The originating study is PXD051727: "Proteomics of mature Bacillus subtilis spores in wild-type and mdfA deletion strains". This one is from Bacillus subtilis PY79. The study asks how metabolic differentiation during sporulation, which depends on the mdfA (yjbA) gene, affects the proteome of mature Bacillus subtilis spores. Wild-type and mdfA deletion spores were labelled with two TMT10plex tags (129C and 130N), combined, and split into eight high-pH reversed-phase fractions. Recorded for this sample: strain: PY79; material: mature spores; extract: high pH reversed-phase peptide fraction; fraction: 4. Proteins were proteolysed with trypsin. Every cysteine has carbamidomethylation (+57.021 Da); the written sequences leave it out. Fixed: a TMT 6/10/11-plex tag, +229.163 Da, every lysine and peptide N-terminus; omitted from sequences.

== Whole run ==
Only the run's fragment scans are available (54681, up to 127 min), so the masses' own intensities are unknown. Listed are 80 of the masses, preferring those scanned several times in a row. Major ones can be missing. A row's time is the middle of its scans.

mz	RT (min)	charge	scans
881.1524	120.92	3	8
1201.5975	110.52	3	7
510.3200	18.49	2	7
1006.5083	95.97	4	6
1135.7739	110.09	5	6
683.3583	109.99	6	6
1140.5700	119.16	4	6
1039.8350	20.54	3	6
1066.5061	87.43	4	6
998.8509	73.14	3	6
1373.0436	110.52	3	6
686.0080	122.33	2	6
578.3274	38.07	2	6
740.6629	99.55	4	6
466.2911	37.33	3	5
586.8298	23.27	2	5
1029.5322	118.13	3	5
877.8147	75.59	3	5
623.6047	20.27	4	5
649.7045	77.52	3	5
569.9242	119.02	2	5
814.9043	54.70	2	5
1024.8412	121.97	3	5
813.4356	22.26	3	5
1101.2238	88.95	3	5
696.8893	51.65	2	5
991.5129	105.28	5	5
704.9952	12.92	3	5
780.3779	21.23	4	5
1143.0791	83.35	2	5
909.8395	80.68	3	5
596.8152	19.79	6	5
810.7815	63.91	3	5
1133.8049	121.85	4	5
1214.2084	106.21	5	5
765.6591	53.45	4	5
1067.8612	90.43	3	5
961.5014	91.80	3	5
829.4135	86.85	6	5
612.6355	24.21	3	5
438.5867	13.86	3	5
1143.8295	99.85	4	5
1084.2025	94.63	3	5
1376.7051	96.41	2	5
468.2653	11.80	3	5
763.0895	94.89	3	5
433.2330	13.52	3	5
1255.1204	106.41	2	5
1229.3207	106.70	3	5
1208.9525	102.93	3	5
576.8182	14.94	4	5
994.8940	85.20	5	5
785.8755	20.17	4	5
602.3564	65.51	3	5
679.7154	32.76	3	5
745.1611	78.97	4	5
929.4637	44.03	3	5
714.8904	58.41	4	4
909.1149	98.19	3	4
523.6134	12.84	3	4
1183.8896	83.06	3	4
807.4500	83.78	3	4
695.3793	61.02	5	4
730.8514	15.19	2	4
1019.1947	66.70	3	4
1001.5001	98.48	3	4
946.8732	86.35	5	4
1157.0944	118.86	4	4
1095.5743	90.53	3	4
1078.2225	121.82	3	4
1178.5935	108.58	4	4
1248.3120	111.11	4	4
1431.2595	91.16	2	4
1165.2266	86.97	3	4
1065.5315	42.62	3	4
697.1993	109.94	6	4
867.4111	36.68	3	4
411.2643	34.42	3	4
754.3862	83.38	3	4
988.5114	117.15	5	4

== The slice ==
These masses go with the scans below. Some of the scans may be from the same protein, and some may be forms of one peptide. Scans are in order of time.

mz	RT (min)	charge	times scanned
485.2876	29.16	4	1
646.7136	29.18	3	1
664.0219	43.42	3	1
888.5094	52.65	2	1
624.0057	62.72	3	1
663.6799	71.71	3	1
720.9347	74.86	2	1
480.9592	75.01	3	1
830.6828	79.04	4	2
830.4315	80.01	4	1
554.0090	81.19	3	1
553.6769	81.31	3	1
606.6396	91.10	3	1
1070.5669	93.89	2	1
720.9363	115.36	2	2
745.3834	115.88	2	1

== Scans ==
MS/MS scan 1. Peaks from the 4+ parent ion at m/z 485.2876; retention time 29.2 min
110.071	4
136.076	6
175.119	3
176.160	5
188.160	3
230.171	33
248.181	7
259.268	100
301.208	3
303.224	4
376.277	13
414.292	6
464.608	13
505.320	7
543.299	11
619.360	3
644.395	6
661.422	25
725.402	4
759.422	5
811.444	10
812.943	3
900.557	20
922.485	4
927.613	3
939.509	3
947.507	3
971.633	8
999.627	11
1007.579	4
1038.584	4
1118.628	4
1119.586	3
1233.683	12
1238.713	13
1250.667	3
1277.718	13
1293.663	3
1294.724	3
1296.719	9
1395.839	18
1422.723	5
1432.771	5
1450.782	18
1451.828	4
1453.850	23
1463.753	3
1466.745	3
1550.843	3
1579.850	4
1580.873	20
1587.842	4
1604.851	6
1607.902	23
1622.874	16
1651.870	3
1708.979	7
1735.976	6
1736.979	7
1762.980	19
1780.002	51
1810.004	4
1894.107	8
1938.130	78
Interpretation: TPDKVYDREK (near certain, 99%)
Marked peaks: 1938.13 (parent); 230.17 (tag ion); 661.42 (y3); 900.56 (b4); 1395.84 (y7); 1277.72 (b7); 376.28 (y1); 999.63 (b5); 543.30 (b3); 971.63 (a5); 505.32 (y2); 644.40 (y3-NH3); 136.08 (imm(Y)); 759.42 (y4-NH3); 1038.58 (y6); 303.22 (a1); 922.49 (y5-NH3); 947.51 (internal PDKVYD); 939.51 (y5)

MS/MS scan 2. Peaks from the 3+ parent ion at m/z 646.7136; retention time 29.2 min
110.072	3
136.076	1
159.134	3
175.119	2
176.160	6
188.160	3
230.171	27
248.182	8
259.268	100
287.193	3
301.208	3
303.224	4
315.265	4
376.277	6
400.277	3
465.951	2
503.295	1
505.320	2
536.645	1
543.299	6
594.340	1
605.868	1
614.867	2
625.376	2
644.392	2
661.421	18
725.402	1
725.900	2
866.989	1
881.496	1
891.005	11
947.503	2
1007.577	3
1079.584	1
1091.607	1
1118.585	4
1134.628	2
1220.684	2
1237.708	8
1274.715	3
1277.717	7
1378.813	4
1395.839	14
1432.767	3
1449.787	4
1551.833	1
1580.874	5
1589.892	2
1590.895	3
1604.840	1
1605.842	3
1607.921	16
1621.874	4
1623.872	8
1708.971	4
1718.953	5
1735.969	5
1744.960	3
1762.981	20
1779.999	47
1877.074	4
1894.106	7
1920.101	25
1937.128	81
Same neutral mass as scan 1, in a different charge state and at about the same time. Shared peaks include that scan's b3, b7, y1, y2, y3 and y7.
Interpretation: TPDKVYDREK (near certain, 99%)
Marked peaks: 230.17 (tag ion); 661.42 (y3); 1607.92 (y9); 1395.84 (y7); 1277.72 (b7); 376.28 (y1); 543.30 (b3); 1378.81 (y7-NH3); 303.22 (a1); 1590.90 (y9-NH3); 400.28 (a2); 465.95 (y7(3+)); 505.32 (y2); 644.39 (y3-NH3); 536.65 (y9(3+)); 136.08 (imm(Y))

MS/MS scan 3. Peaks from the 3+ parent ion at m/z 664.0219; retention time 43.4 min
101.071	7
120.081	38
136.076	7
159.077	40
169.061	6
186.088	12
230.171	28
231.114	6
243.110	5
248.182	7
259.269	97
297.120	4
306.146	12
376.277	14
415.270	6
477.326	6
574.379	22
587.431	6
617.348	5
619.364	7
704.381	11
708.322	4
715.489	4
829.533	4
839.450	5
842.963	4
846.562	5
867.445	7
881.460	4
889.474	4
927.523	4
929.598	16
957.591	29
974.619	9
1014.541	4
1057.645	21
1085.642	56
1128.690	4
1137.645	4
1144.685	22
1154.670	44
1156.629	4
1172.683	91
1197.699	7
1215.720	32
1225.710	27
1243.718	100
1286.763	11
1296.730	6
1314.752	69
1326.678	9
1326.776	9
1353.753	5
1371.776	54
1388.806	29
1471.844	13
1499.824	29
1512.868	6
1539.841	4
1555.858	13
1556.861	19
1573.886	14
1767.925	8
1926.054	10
Interpretation: ASQTSYFNANTPTK with an M+2 precursor (toss-up, 60%) / ASQTSYFN[Deamidated]ANTPTK with an M+1 precursor (long shot, 5%) / other (long shot, 35%)
Deamidation and a 13C precursor both add about 1 Da.
Marked peaks (top candidate): 120.08 (imm(F)); 230.17 (tag ion); 574.38 (y3); 376.28 (y1); 704.38 (b5); 136.08 (imm(Y)); 101.07 (imm(Q)); 867.45 (b6); 477.33 (y2); 839.45 (a6); 617.35 (b4)

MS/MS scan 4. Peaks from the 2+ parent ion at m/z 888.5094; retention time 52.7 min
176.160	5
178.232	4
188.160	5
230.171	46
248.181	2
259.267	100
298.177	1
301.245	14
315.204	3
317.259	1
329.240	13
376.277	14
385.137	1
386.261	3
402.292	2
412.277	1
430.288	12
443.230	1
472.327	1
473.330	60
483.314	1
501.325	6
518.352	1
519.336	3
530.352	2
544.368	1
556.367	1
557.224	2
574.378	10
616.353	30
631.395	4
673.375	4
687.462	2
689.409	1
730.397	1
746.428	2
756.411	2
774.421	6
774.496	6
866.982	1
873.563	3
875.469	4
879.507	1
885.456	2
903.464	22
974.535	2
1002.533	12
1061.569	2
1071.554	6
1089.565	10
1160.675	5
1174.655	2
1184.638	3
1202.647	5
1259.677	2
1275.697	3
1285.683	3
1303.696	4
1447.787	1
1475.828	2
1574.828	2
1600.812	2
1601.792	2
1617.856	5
Interpretation: VTADGTEVSLTPK (near certain, 99%)
Marked peaks: 473.33 (y2); 230.17 (tag ion); 616.35 (b4); 903.46 (b7); 376.28 (y1); 301.25 (a1); 329.24 (b1); 430.29 (b2); 1002.53 (b8); 574.38 (y3); 1089.57 (b9); 1071.55 (b9-H2O); 774.50 (y5); 774.42 (b6); 501.33 (b3); 1160.68 (y9); 1202.65 (b10); 673.38 (b5); 875.47 (a7); 1303.70 (b11); 1184.64 (b10-H2O); 1275.70 (y10); 1285.68 (b11-H2O); 873.56 (y6); 746.43 (a6); 756.41 (b6-H2O); 687.46 (y4); 402.29 (a2); 974.54 (a8); 1174.66 (a10); 1061.57 (a9); 885.46 (b7-H2O); 879.51 (parent-H2O(2+)); 1447.79 (y12); 412.28 (b2-H2O); 556.37 (y3-H2O); 483.31 (b3-H2O)

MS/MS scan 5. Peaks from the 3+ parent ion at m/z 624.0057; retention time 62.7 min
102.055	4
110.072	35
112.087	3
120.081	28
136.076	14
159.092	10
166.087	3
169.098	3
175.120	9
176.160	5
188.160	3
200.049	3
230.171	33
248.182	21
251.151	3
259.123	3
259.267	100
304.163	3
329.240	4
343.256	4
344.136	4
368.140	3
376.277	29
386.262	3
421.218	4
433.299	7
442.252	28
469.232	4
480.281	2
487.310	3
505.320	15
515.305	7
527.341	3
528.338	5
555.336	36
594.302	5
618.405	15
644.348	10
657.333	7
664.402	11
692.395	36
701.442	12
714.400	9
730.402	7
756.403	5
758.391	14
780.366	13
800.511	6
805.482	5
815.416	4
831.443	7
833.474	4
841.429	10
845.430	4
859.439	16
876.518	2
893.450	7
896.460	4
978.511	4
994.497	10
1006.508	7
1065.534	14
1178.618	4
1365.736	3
Interpretation: VGEENTFVM[Oxidation]LEK (near certain, 99%)
Marked peaks: 230.17 (tag ion); 376.28 (y1); 120.08 (imm(F)); 859.44 (b6); 618.41 (y3); 505.32 (y2); 758.39 (b5); 701.44 (y4-CH4SO); 841.43 (b6-H2O); 644.35 (b4); 515.31 (b3); 1006.51 (b7); 831.44 (a6); 800.51 (y5-CH4SO); 102.06 (imm(E)); 978.51 (a7); 329.24 (b1); 487.31 (a3); 386.26 (b2)

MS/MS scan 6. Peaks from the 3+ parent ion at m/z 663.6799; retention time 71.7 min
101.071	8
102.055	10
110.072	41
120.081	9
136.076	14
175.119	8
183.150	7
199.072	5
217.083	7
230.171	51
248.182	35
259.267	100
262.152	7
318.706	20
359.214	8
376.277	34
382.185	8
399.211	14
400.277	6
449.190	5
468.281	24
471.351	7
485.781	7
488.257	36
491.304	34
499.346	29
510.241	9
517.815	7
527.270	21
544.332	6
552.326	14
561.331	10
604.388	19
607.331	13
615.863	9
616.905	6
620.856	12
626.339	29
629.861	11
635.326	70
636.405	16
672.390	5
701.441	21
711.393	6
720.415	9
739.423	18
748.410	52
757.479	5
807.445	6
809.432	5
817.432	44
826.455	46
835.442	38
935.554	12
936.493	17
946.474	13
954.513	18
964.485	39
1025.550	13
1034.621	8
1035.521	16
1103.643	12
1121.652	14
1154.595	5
Interpretation: EEFLSEAQSLVQHSR (near certain, 99%)
Marked peaks: 635.33 (b3); 748.41 (b4); 230.17 (tag ion); 826.46 (y7); 817.43 (b5-H2O); 110.07 (imm(H)); 964.49 (b6); 835.44 (b5); 488.26 (b2); 626.34 (y5); 527.27 (y4); 954.51 (y8); 739.42 (y6); 936.49 (a6); 1035.52 (b7); 399.21 (y3); 607.33 (a3); 1025.55 (y9); 946.47 (b6-H2O); 102.06 (imm(E)); 720.42 (a4); 510.24 (y4-NH3); 120.08 (imm(F)); 382.19 (y3-NH3); 101.07 (imm(Q)); 175.12 (y1); 359.21 (b1); 217.08 (internal SE); 262.15 (y2); 807.45 (a5); 199.07 (internal SE-H2O); 1154.60 (y10); 809.43 (y7-NH3)

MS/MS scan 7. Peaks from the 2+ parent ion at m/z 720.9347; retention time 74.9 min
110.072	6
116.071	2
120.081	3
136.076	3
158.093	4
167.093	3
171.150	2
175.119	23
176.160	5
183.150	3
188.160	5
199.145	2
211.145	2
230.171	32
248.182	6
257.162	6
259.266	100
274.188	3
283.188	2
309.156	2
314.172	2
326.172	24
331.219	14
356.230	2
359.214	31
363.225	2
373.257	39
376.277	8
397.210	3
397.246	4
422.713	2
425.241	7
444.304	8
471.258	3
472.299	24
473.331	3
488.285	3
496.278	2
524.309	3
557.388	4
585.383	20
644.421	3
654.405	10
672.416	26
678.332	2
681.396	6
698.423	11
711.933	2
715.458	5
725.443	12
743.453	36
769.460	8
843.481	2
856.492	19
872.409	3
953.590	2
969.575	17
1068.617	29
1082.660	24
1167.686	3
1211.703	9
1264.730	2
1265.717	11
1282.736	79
Interpretation: ELLSAPLDVVR (near certain, 99%)
Marked peaks: 373.26 (y3); 743.45 (b5); 230.17 (tag ion); 359.21 (b1); 1068.62 (b8); 672.42 (b4); 1082.66 (y10); 472.30 (b2); 326.17 (internal PLD); 175.12 (y1); 585.38 (b3); 856.49 (y8); 969.58 (y9); 331.22 (a1); 725.44 (b5-H2O); 698.42 (y6); 654.41 (b4-H2O); 769.46 (y7); 444.30 (a2); 425.24 (internal PLDV); 257.16 (y2-NH3); 681.40 (y6-NH3); 715.46 (a5); 557.39 (a3); 158.09 (y1-NH3); 274.19 (y2); 1167.69 (b9); 397.21 (internal APLD); 183.15 (internal PL-CO); 471.26 (y4-NH3); 524.31 (internal PLDVV); 644.42 (a4); 488.29 (y4); 211.15 (internal PL); 171.15 (internal VV-CO); 199.15 (internal VV); 953.59 (b7); 314.17 (internal DVV); 711.93 (parent-H2O(2+)); 356.23 (y3-NH3)

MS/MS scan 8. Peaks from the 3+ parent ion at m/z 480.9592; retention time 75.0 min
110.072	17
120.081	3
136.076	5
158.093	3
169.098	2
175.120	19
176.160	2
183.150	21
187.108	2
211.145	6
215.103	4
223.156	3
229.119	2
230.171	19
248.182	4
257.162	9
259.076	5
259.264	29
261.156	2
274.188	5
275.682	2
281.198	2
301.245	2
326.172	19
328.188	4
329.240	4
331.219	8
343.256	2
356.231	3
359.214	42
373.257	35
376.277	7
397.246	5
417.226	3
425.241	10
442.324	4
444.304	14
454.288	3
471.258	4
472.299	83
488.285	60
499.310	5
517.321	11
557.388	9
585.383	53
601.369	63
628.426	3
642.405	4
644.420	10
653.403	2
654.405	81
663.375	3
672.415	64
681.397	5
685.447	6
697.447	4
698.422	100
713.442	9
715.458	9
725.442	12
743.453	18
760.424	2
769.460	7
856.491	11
Same neutral mass as scan 7, in a different charge state and at about the same time. Shared peaks include that scan's b5, y1, y2, y3, y4, y6, y7 and y8.
Interpretation: ELLSAPLDVVR (near certain, 99%)
Marked peaks: 698.42 (y6); 472.30 (b2); 654.41 (b4-H2O); 672.42 (b4); 601.37 (y5); 488.29 (y4); 585.38 (b3); 359.21 (b1); 373.26 (y3); 183.15 (internal PL-CO); 326.17 (internal PLD); 230.17 (tag ion); 175.12 (y1); 743.45 (b5); 444.30 (a2); 725.44 (b5-H2O); 856.49 (y8); 644.42 (a4); 425.24 (internal PLDV); 557.39 (a3); 257.16 (y2-NH3); 715.46 (a5); 331.22 (a1); 769.46 (y7); 211.15 (internal PL); 681.40 (y6-NH3); 274.19 (y2); 471.26 (y4-NH3); 215.10 (internal DV); 328.19 (internal LDV); 158.09 (y1-NH3); 356.23 (y3-NH3); 454.29 (b2-H2O); 187.11 (internal DV-CO); 169.10 (internal AP); 229.12 (internal LD)

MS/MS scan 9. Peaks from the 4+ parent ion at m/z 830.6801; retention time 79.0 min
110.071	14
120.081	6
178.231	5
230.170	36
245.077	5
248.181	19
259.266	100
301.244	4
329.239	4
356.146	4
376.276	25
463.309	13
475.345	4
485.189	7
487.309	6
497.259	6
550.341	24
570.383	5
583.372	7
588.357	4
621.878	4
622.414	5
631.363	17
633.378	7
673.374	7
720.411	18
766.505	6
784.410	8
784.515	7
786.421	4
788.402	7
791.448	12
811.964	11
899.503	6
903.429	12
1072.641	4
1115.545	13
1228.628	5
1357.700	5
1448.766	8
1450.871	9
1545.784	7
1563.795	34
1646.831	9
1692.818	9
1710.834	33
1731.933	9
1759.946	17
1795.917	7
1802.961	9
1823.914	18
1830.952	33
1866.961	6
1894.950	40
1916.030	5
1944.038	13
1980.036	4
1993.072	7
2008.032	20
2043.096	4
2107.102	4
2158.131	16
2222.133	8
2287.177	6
Interpretation: VLAGLTLLDTEQGN[Deamidated]TGM[Oxidation]PIVAEHVDGHQR with an M+2 precursor (long shot, 35%) / VLAGLTLLDTEQ[Deamidated]GNTGM[Oxidation]PIVAEHVDGHQR with an M+2 precursor (long shot, 15%) / VLAGLTLLDTEQGNTGM[Oxidation]PIVAEHVDGHQR with an M+3 precursor (long shot, 10%) / other (toss-up, 40%)
Deamidation and a 13C precursor both add about 1 Da.
Marked peaks (top candidate): 230.17 (tag ion); 1563.80 (b28-NH3(2+)); 110.07 (imm(H)); 784.52 (b6); 766.51 (b6-H2O); 497.26 (y4); 1357.70 (y12); 570.38 (b4); 329.24 (b1); 301.24 (a1)

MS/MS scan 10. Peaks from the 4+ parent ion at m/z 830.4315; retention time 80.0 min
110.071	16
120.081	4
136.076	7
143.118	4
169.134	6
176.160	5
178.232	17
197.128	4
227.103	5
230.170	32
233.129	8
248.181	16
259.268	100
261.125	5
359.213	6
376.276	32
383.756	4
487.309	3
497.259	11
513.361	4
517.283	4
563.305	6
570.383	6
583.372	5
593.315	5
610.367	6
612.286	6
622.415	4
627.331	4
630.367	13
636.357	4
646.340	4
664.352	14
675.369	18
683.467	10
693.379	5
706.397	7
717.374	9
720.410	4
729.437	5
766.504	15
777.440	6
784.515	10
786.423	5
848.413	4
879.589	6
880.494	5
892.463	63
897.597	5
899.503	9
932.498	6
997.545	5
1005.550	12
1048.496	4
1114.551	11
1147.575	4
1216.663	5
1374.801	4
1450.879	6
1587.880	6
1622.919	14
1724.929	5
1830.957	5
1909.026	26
Interpretation: VLAGLTLLDTEQGN[Deamidated]TGM[Oxidation]PIVAEHVDGHQR with an M+1 precursor (toss-up, 45%) / VLAGLTLLDTEQGNTGM[Oxidation]PIVAEHVDGHQR with an M+2 precursor (long shot, 25%) / VLAGLTLLDTEQ[Deamidated]GNTGM[Oxidation]PIVAEHVDGHQR with an M+1 precursor (long shot, 20%)
Deamidation and a 13C precursor both add about 1 Da.
Marked peaks (top candidate): 230.17 (tag ion); 110.07 (imm(H)); 766.50 (b6-H2O); 497.26 (y4); 683.47 (b5); 784.52 (b6); 570.38 (b4); 879.59 (b7-H2O); 612.29 (y5); 897.60 (b7); 1048.50 (y9); 513.36 (b3); 848.41 (y7)

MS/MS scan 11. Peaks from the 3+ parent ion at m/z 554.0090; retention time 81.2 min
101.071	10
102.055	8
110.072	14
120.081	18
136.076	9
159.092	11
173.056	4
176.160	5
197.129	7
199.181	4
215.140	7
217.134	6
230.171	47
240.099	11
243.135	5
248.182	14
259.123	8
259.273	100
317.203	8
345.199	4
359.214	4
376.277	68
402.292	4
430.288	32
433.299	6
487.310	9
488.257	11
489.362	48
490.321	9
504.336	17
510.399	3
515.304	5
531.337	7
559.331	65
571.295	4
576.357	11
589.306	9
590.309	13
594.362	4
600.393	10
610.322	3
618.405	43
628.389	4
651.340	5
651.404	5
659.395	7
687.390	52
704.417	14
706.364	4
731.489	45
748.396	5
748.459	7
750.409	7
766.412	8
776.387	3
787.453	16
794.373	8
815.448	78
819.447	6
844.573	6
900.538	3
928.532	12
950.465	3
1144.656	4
Interpretation: SLEQQILELK with an M+1 precursor (near certain, 99%)
Marked peaks: 815.45 (b5); 376.28 (y1); 559.33 (b3); 687.39 (b4); 489.36 (y2); 230.17 (tag ion); 731.49 (y4); 618.41 (y3); 430.29 (b2); 787.45 (a5); 928.53 (b6); 101.07 (imm(Q)); 600.39 (y3-H2O); 102.06 (imm(E)); 317.20 (b1); 215.14 (internal LE-CO); 659.40 (a4); 531.34 (a3); 844.57 (y5); 243.14 (internal LE); 402.29 (a2); 900.54 (a6)

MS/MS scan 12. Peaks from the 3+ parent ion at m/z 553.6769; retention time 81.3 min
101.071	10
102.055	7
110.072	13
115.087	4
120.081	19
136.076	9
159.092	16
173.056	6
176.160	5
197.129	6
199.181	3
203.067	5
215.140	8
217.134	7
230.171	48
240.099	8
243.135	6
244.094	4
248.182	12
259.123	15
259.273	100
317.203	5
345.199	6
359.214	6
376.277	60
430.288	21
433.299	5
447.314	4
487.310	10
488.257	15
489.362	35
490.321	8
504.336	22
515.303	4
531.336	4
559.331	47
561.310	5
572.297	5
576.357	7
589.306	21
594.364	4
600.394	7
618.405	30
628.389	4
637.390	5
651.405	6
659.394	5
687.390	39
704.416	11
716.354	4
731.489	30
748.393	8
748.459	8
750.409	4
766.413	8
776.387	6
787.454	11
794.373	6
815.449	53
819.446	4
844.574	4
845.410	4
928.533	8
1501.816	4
Interpretation: SLEQQILELK (near certain, 99%)
Marked peaks: 376.28 (y1); 815.45 (b5); 230.17 (tag ion); 559.33 (b3); 687.39 (b4); 489.36 (y2); 618.41 (y3); 731.49 (y4); 430.29 (b2); 787.45 (a5); 101.07 (imm(Q)); 928.53 (b6); 102.06 (imm(E)); 600.39 (y3-H2O); 659.39 (a4); 317.20 (b1); 844.57 (y5); 531.34 (a3)

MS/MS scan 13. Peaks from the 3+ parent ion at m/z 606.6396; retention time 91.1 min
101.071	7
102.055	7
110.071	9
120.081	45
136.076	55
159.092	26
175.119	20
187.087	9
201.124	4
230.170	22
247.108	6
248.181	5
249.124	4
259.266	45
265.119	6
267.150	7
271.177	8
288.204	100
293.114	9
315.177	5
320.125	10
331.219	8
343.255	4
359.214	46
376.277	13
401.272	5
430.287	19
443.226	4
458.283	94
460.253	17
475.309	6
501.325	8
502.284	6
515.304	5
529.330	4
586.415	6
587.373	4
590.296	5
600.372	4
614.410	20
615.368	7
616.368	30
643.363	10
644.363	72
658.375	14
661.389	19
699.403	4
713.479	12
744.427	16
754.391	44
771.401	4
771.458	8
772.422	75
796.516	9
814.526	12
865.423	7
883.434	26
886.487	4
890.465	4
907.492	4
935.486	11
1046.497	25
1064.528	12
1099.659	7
Interpretation: EVWQYEFFGDLR (near certain, 99%)
Marked peaks: 288.20 (y2); 458.28 (b2); 772.42 (b4); 644.36 (b3); 136.08 (imm(Y)); 359.21 (b1); 120.08 (imm(F)); 754.39 (y6); 616.37 (a3); 883.43 (y7); 159.09 (imm(W)); 1046.50 (y8); 230.17 (tag ion); 175.12 (y1); 430.29 (a2); 460.25 (y4); 744.43 (a4); 1064.53 (b6); 935.49 (b5); 320.13 (internal FGD); 293.11 (internal YE); 271.18 (y2-NH3); 331.22 (a1); 101.07 (imm(Q)); 865.42 (y7-H2O); 102.06 (imm(E)); 265.12 (internal YE-CO); 590.30 (y5-NH3); 907.49 (a5); 443.23 (y4-NH3)

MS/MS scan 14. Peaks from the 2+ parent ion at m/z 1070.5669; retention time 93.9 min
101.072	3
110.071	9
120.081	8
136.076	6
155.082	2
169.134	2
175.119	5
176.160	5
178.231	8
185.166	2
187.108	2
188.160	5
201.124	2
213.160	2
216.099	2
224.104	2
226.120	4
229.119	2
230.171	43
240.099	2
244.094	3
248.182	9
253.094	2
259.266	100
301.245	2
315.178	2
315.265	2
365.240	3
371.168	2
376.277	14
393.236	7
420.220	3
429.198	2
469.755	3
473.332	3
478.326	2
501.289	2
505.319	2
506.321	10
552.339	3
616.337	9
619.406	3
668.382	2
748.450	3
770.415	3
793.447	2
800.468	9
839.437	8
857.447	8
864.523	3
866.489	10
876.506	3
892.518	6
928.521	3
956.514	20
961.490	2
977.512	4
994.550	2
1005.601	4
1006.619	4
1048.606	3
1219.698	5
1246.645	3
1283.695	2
Interpretation: unknown

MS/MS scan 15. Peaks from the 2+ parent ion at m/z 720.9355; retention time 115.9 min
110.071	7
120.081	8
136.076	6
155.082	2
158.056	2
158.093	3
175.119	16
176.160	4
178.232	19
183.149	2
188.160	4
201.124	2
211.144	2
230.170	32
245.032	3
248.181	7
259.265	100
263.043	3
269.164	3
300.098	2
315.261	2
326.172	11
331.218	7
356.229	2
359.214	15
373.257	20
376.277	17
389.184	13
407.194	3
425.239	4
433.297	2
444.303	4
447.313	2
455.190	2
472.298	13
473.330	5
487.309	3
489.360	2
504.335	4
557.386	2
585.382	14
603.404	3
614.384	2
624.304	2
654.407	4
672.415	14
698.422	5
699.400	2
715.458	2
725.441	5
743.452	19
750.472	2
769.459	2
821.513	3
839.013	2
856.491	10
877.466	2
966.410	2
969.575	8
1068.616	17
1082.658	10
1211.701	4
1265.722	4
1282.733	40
Same neutral mass as scan 8, at another charge, but 41 min later. The peaks in common include scan 8's b3, b4, b5, y1, y3, y6, y7 and y8.
Interpretation: ELLSAPLDVVR (near certain, 99%)
Marked peaks: 230.17 (tag ion); 373.26 (y3); 743.45 (b5); 1068.62 (b8); 175.12 (y1); 359.21 (b1); 585.38 (b3); 672.42 (b4); 472.30 (b2); 326.17 (internal PLD); 856.49 (y8); 1082.66 (y10); 969.58 (y9); 331.22 (a1); 725.44 (b5-H2O); 698.42 (y6); 425.24 (internal PLDV); 444.30 (a2); 654.41 (b4-H2O); 158.09 (y1-NH3); 769.46 (y7); 715.46 (a5); 557.39 (a3); 356.23 (y3-NH3)

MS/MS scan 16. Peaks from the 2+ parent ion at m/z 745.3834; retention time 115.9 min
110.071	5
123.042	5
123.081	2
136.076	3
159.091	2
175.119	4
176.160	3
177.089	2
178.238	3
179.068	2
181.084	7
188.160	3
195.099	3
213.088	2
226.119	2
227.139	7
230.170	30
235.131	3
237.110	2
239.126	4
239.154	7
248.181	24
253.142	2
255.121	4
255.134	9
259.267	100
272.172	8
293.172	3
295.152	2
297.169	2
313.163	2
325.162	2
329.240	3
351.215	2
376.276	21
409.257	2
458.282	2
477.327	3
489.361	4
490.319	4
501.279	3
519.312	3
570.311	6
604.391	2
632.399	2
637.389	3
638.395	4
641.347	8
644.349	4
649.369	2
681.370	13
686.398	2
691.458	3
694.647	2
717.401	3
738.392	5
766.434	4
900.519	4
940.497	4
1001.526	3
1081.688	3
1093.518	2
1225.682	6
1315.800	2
Interpretation: unidentified

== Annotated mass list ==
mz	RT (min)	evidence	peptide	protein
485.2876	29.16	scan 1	TPDKVYDREK	resD
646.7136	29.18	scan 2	TPDKVYDREK	resD
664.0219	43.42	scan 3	ASQTSYFNANTPTK with an M+2 precursor (uncertain)	resD, if the peptide is right
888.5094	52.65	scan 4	VTADGTEVSLTPK	resD
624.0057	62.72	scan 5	VGEENTFVM[Oxidation]LEK	ycnE
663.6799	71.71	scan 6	EEFLSEAQSLVQHSR	ycnE
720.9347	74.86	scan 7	ELLSAPLDVVR	ycnE
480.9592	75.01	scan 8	ELLSAPLDVVR	ycnE
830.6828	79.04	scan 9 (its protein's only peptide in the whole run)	VLAGLTLLDTEQGN[Deamidated]TGM[Oxidation]PIVAEHVDGHQR with an M+2 precursor (only a guess)	nrdF (or a close relative), if the peptide is right (rests on one peptide)
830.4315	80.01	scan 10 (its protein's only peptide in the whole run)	VLAGLTLLDTEQGN[Deamidated]TGM[Oxidation]PIVAEHVDGHQR with an M+1 precursor (uncertain)	nrdF (or a close relative) (rests on one peptide)
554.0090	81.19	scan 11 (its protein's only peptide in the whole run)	SLEQQILELK with an M+1 precursor	cysE (rests on one peptide)
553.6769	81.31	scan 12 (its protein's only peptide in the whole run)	SLEQQILELK	cysE (rests on one peptide)
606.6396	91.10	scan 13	EVWQYEFFGDLR	resD
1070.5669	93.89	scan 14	no label	-
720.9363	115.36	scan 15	ELLSAPLDVVR	ycnE
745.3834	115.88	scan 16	no label	-

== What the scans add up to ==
- Scans 1, 2, 4 and 13: 3 peptides of Transcriptional regulatory protein ResD (resD, P35163). These scans cover residues 154-166, 177-186 and 190-201 of its 240 residues. Scan 3 may belong here too.
- Scans 5, 6, 7, 8 and 15: 3 peptides of Putative monooxygenase YcnE (ycnE, P94425). These scans cover residues 16-30, 44-55 and 80-90 of its 95 residues.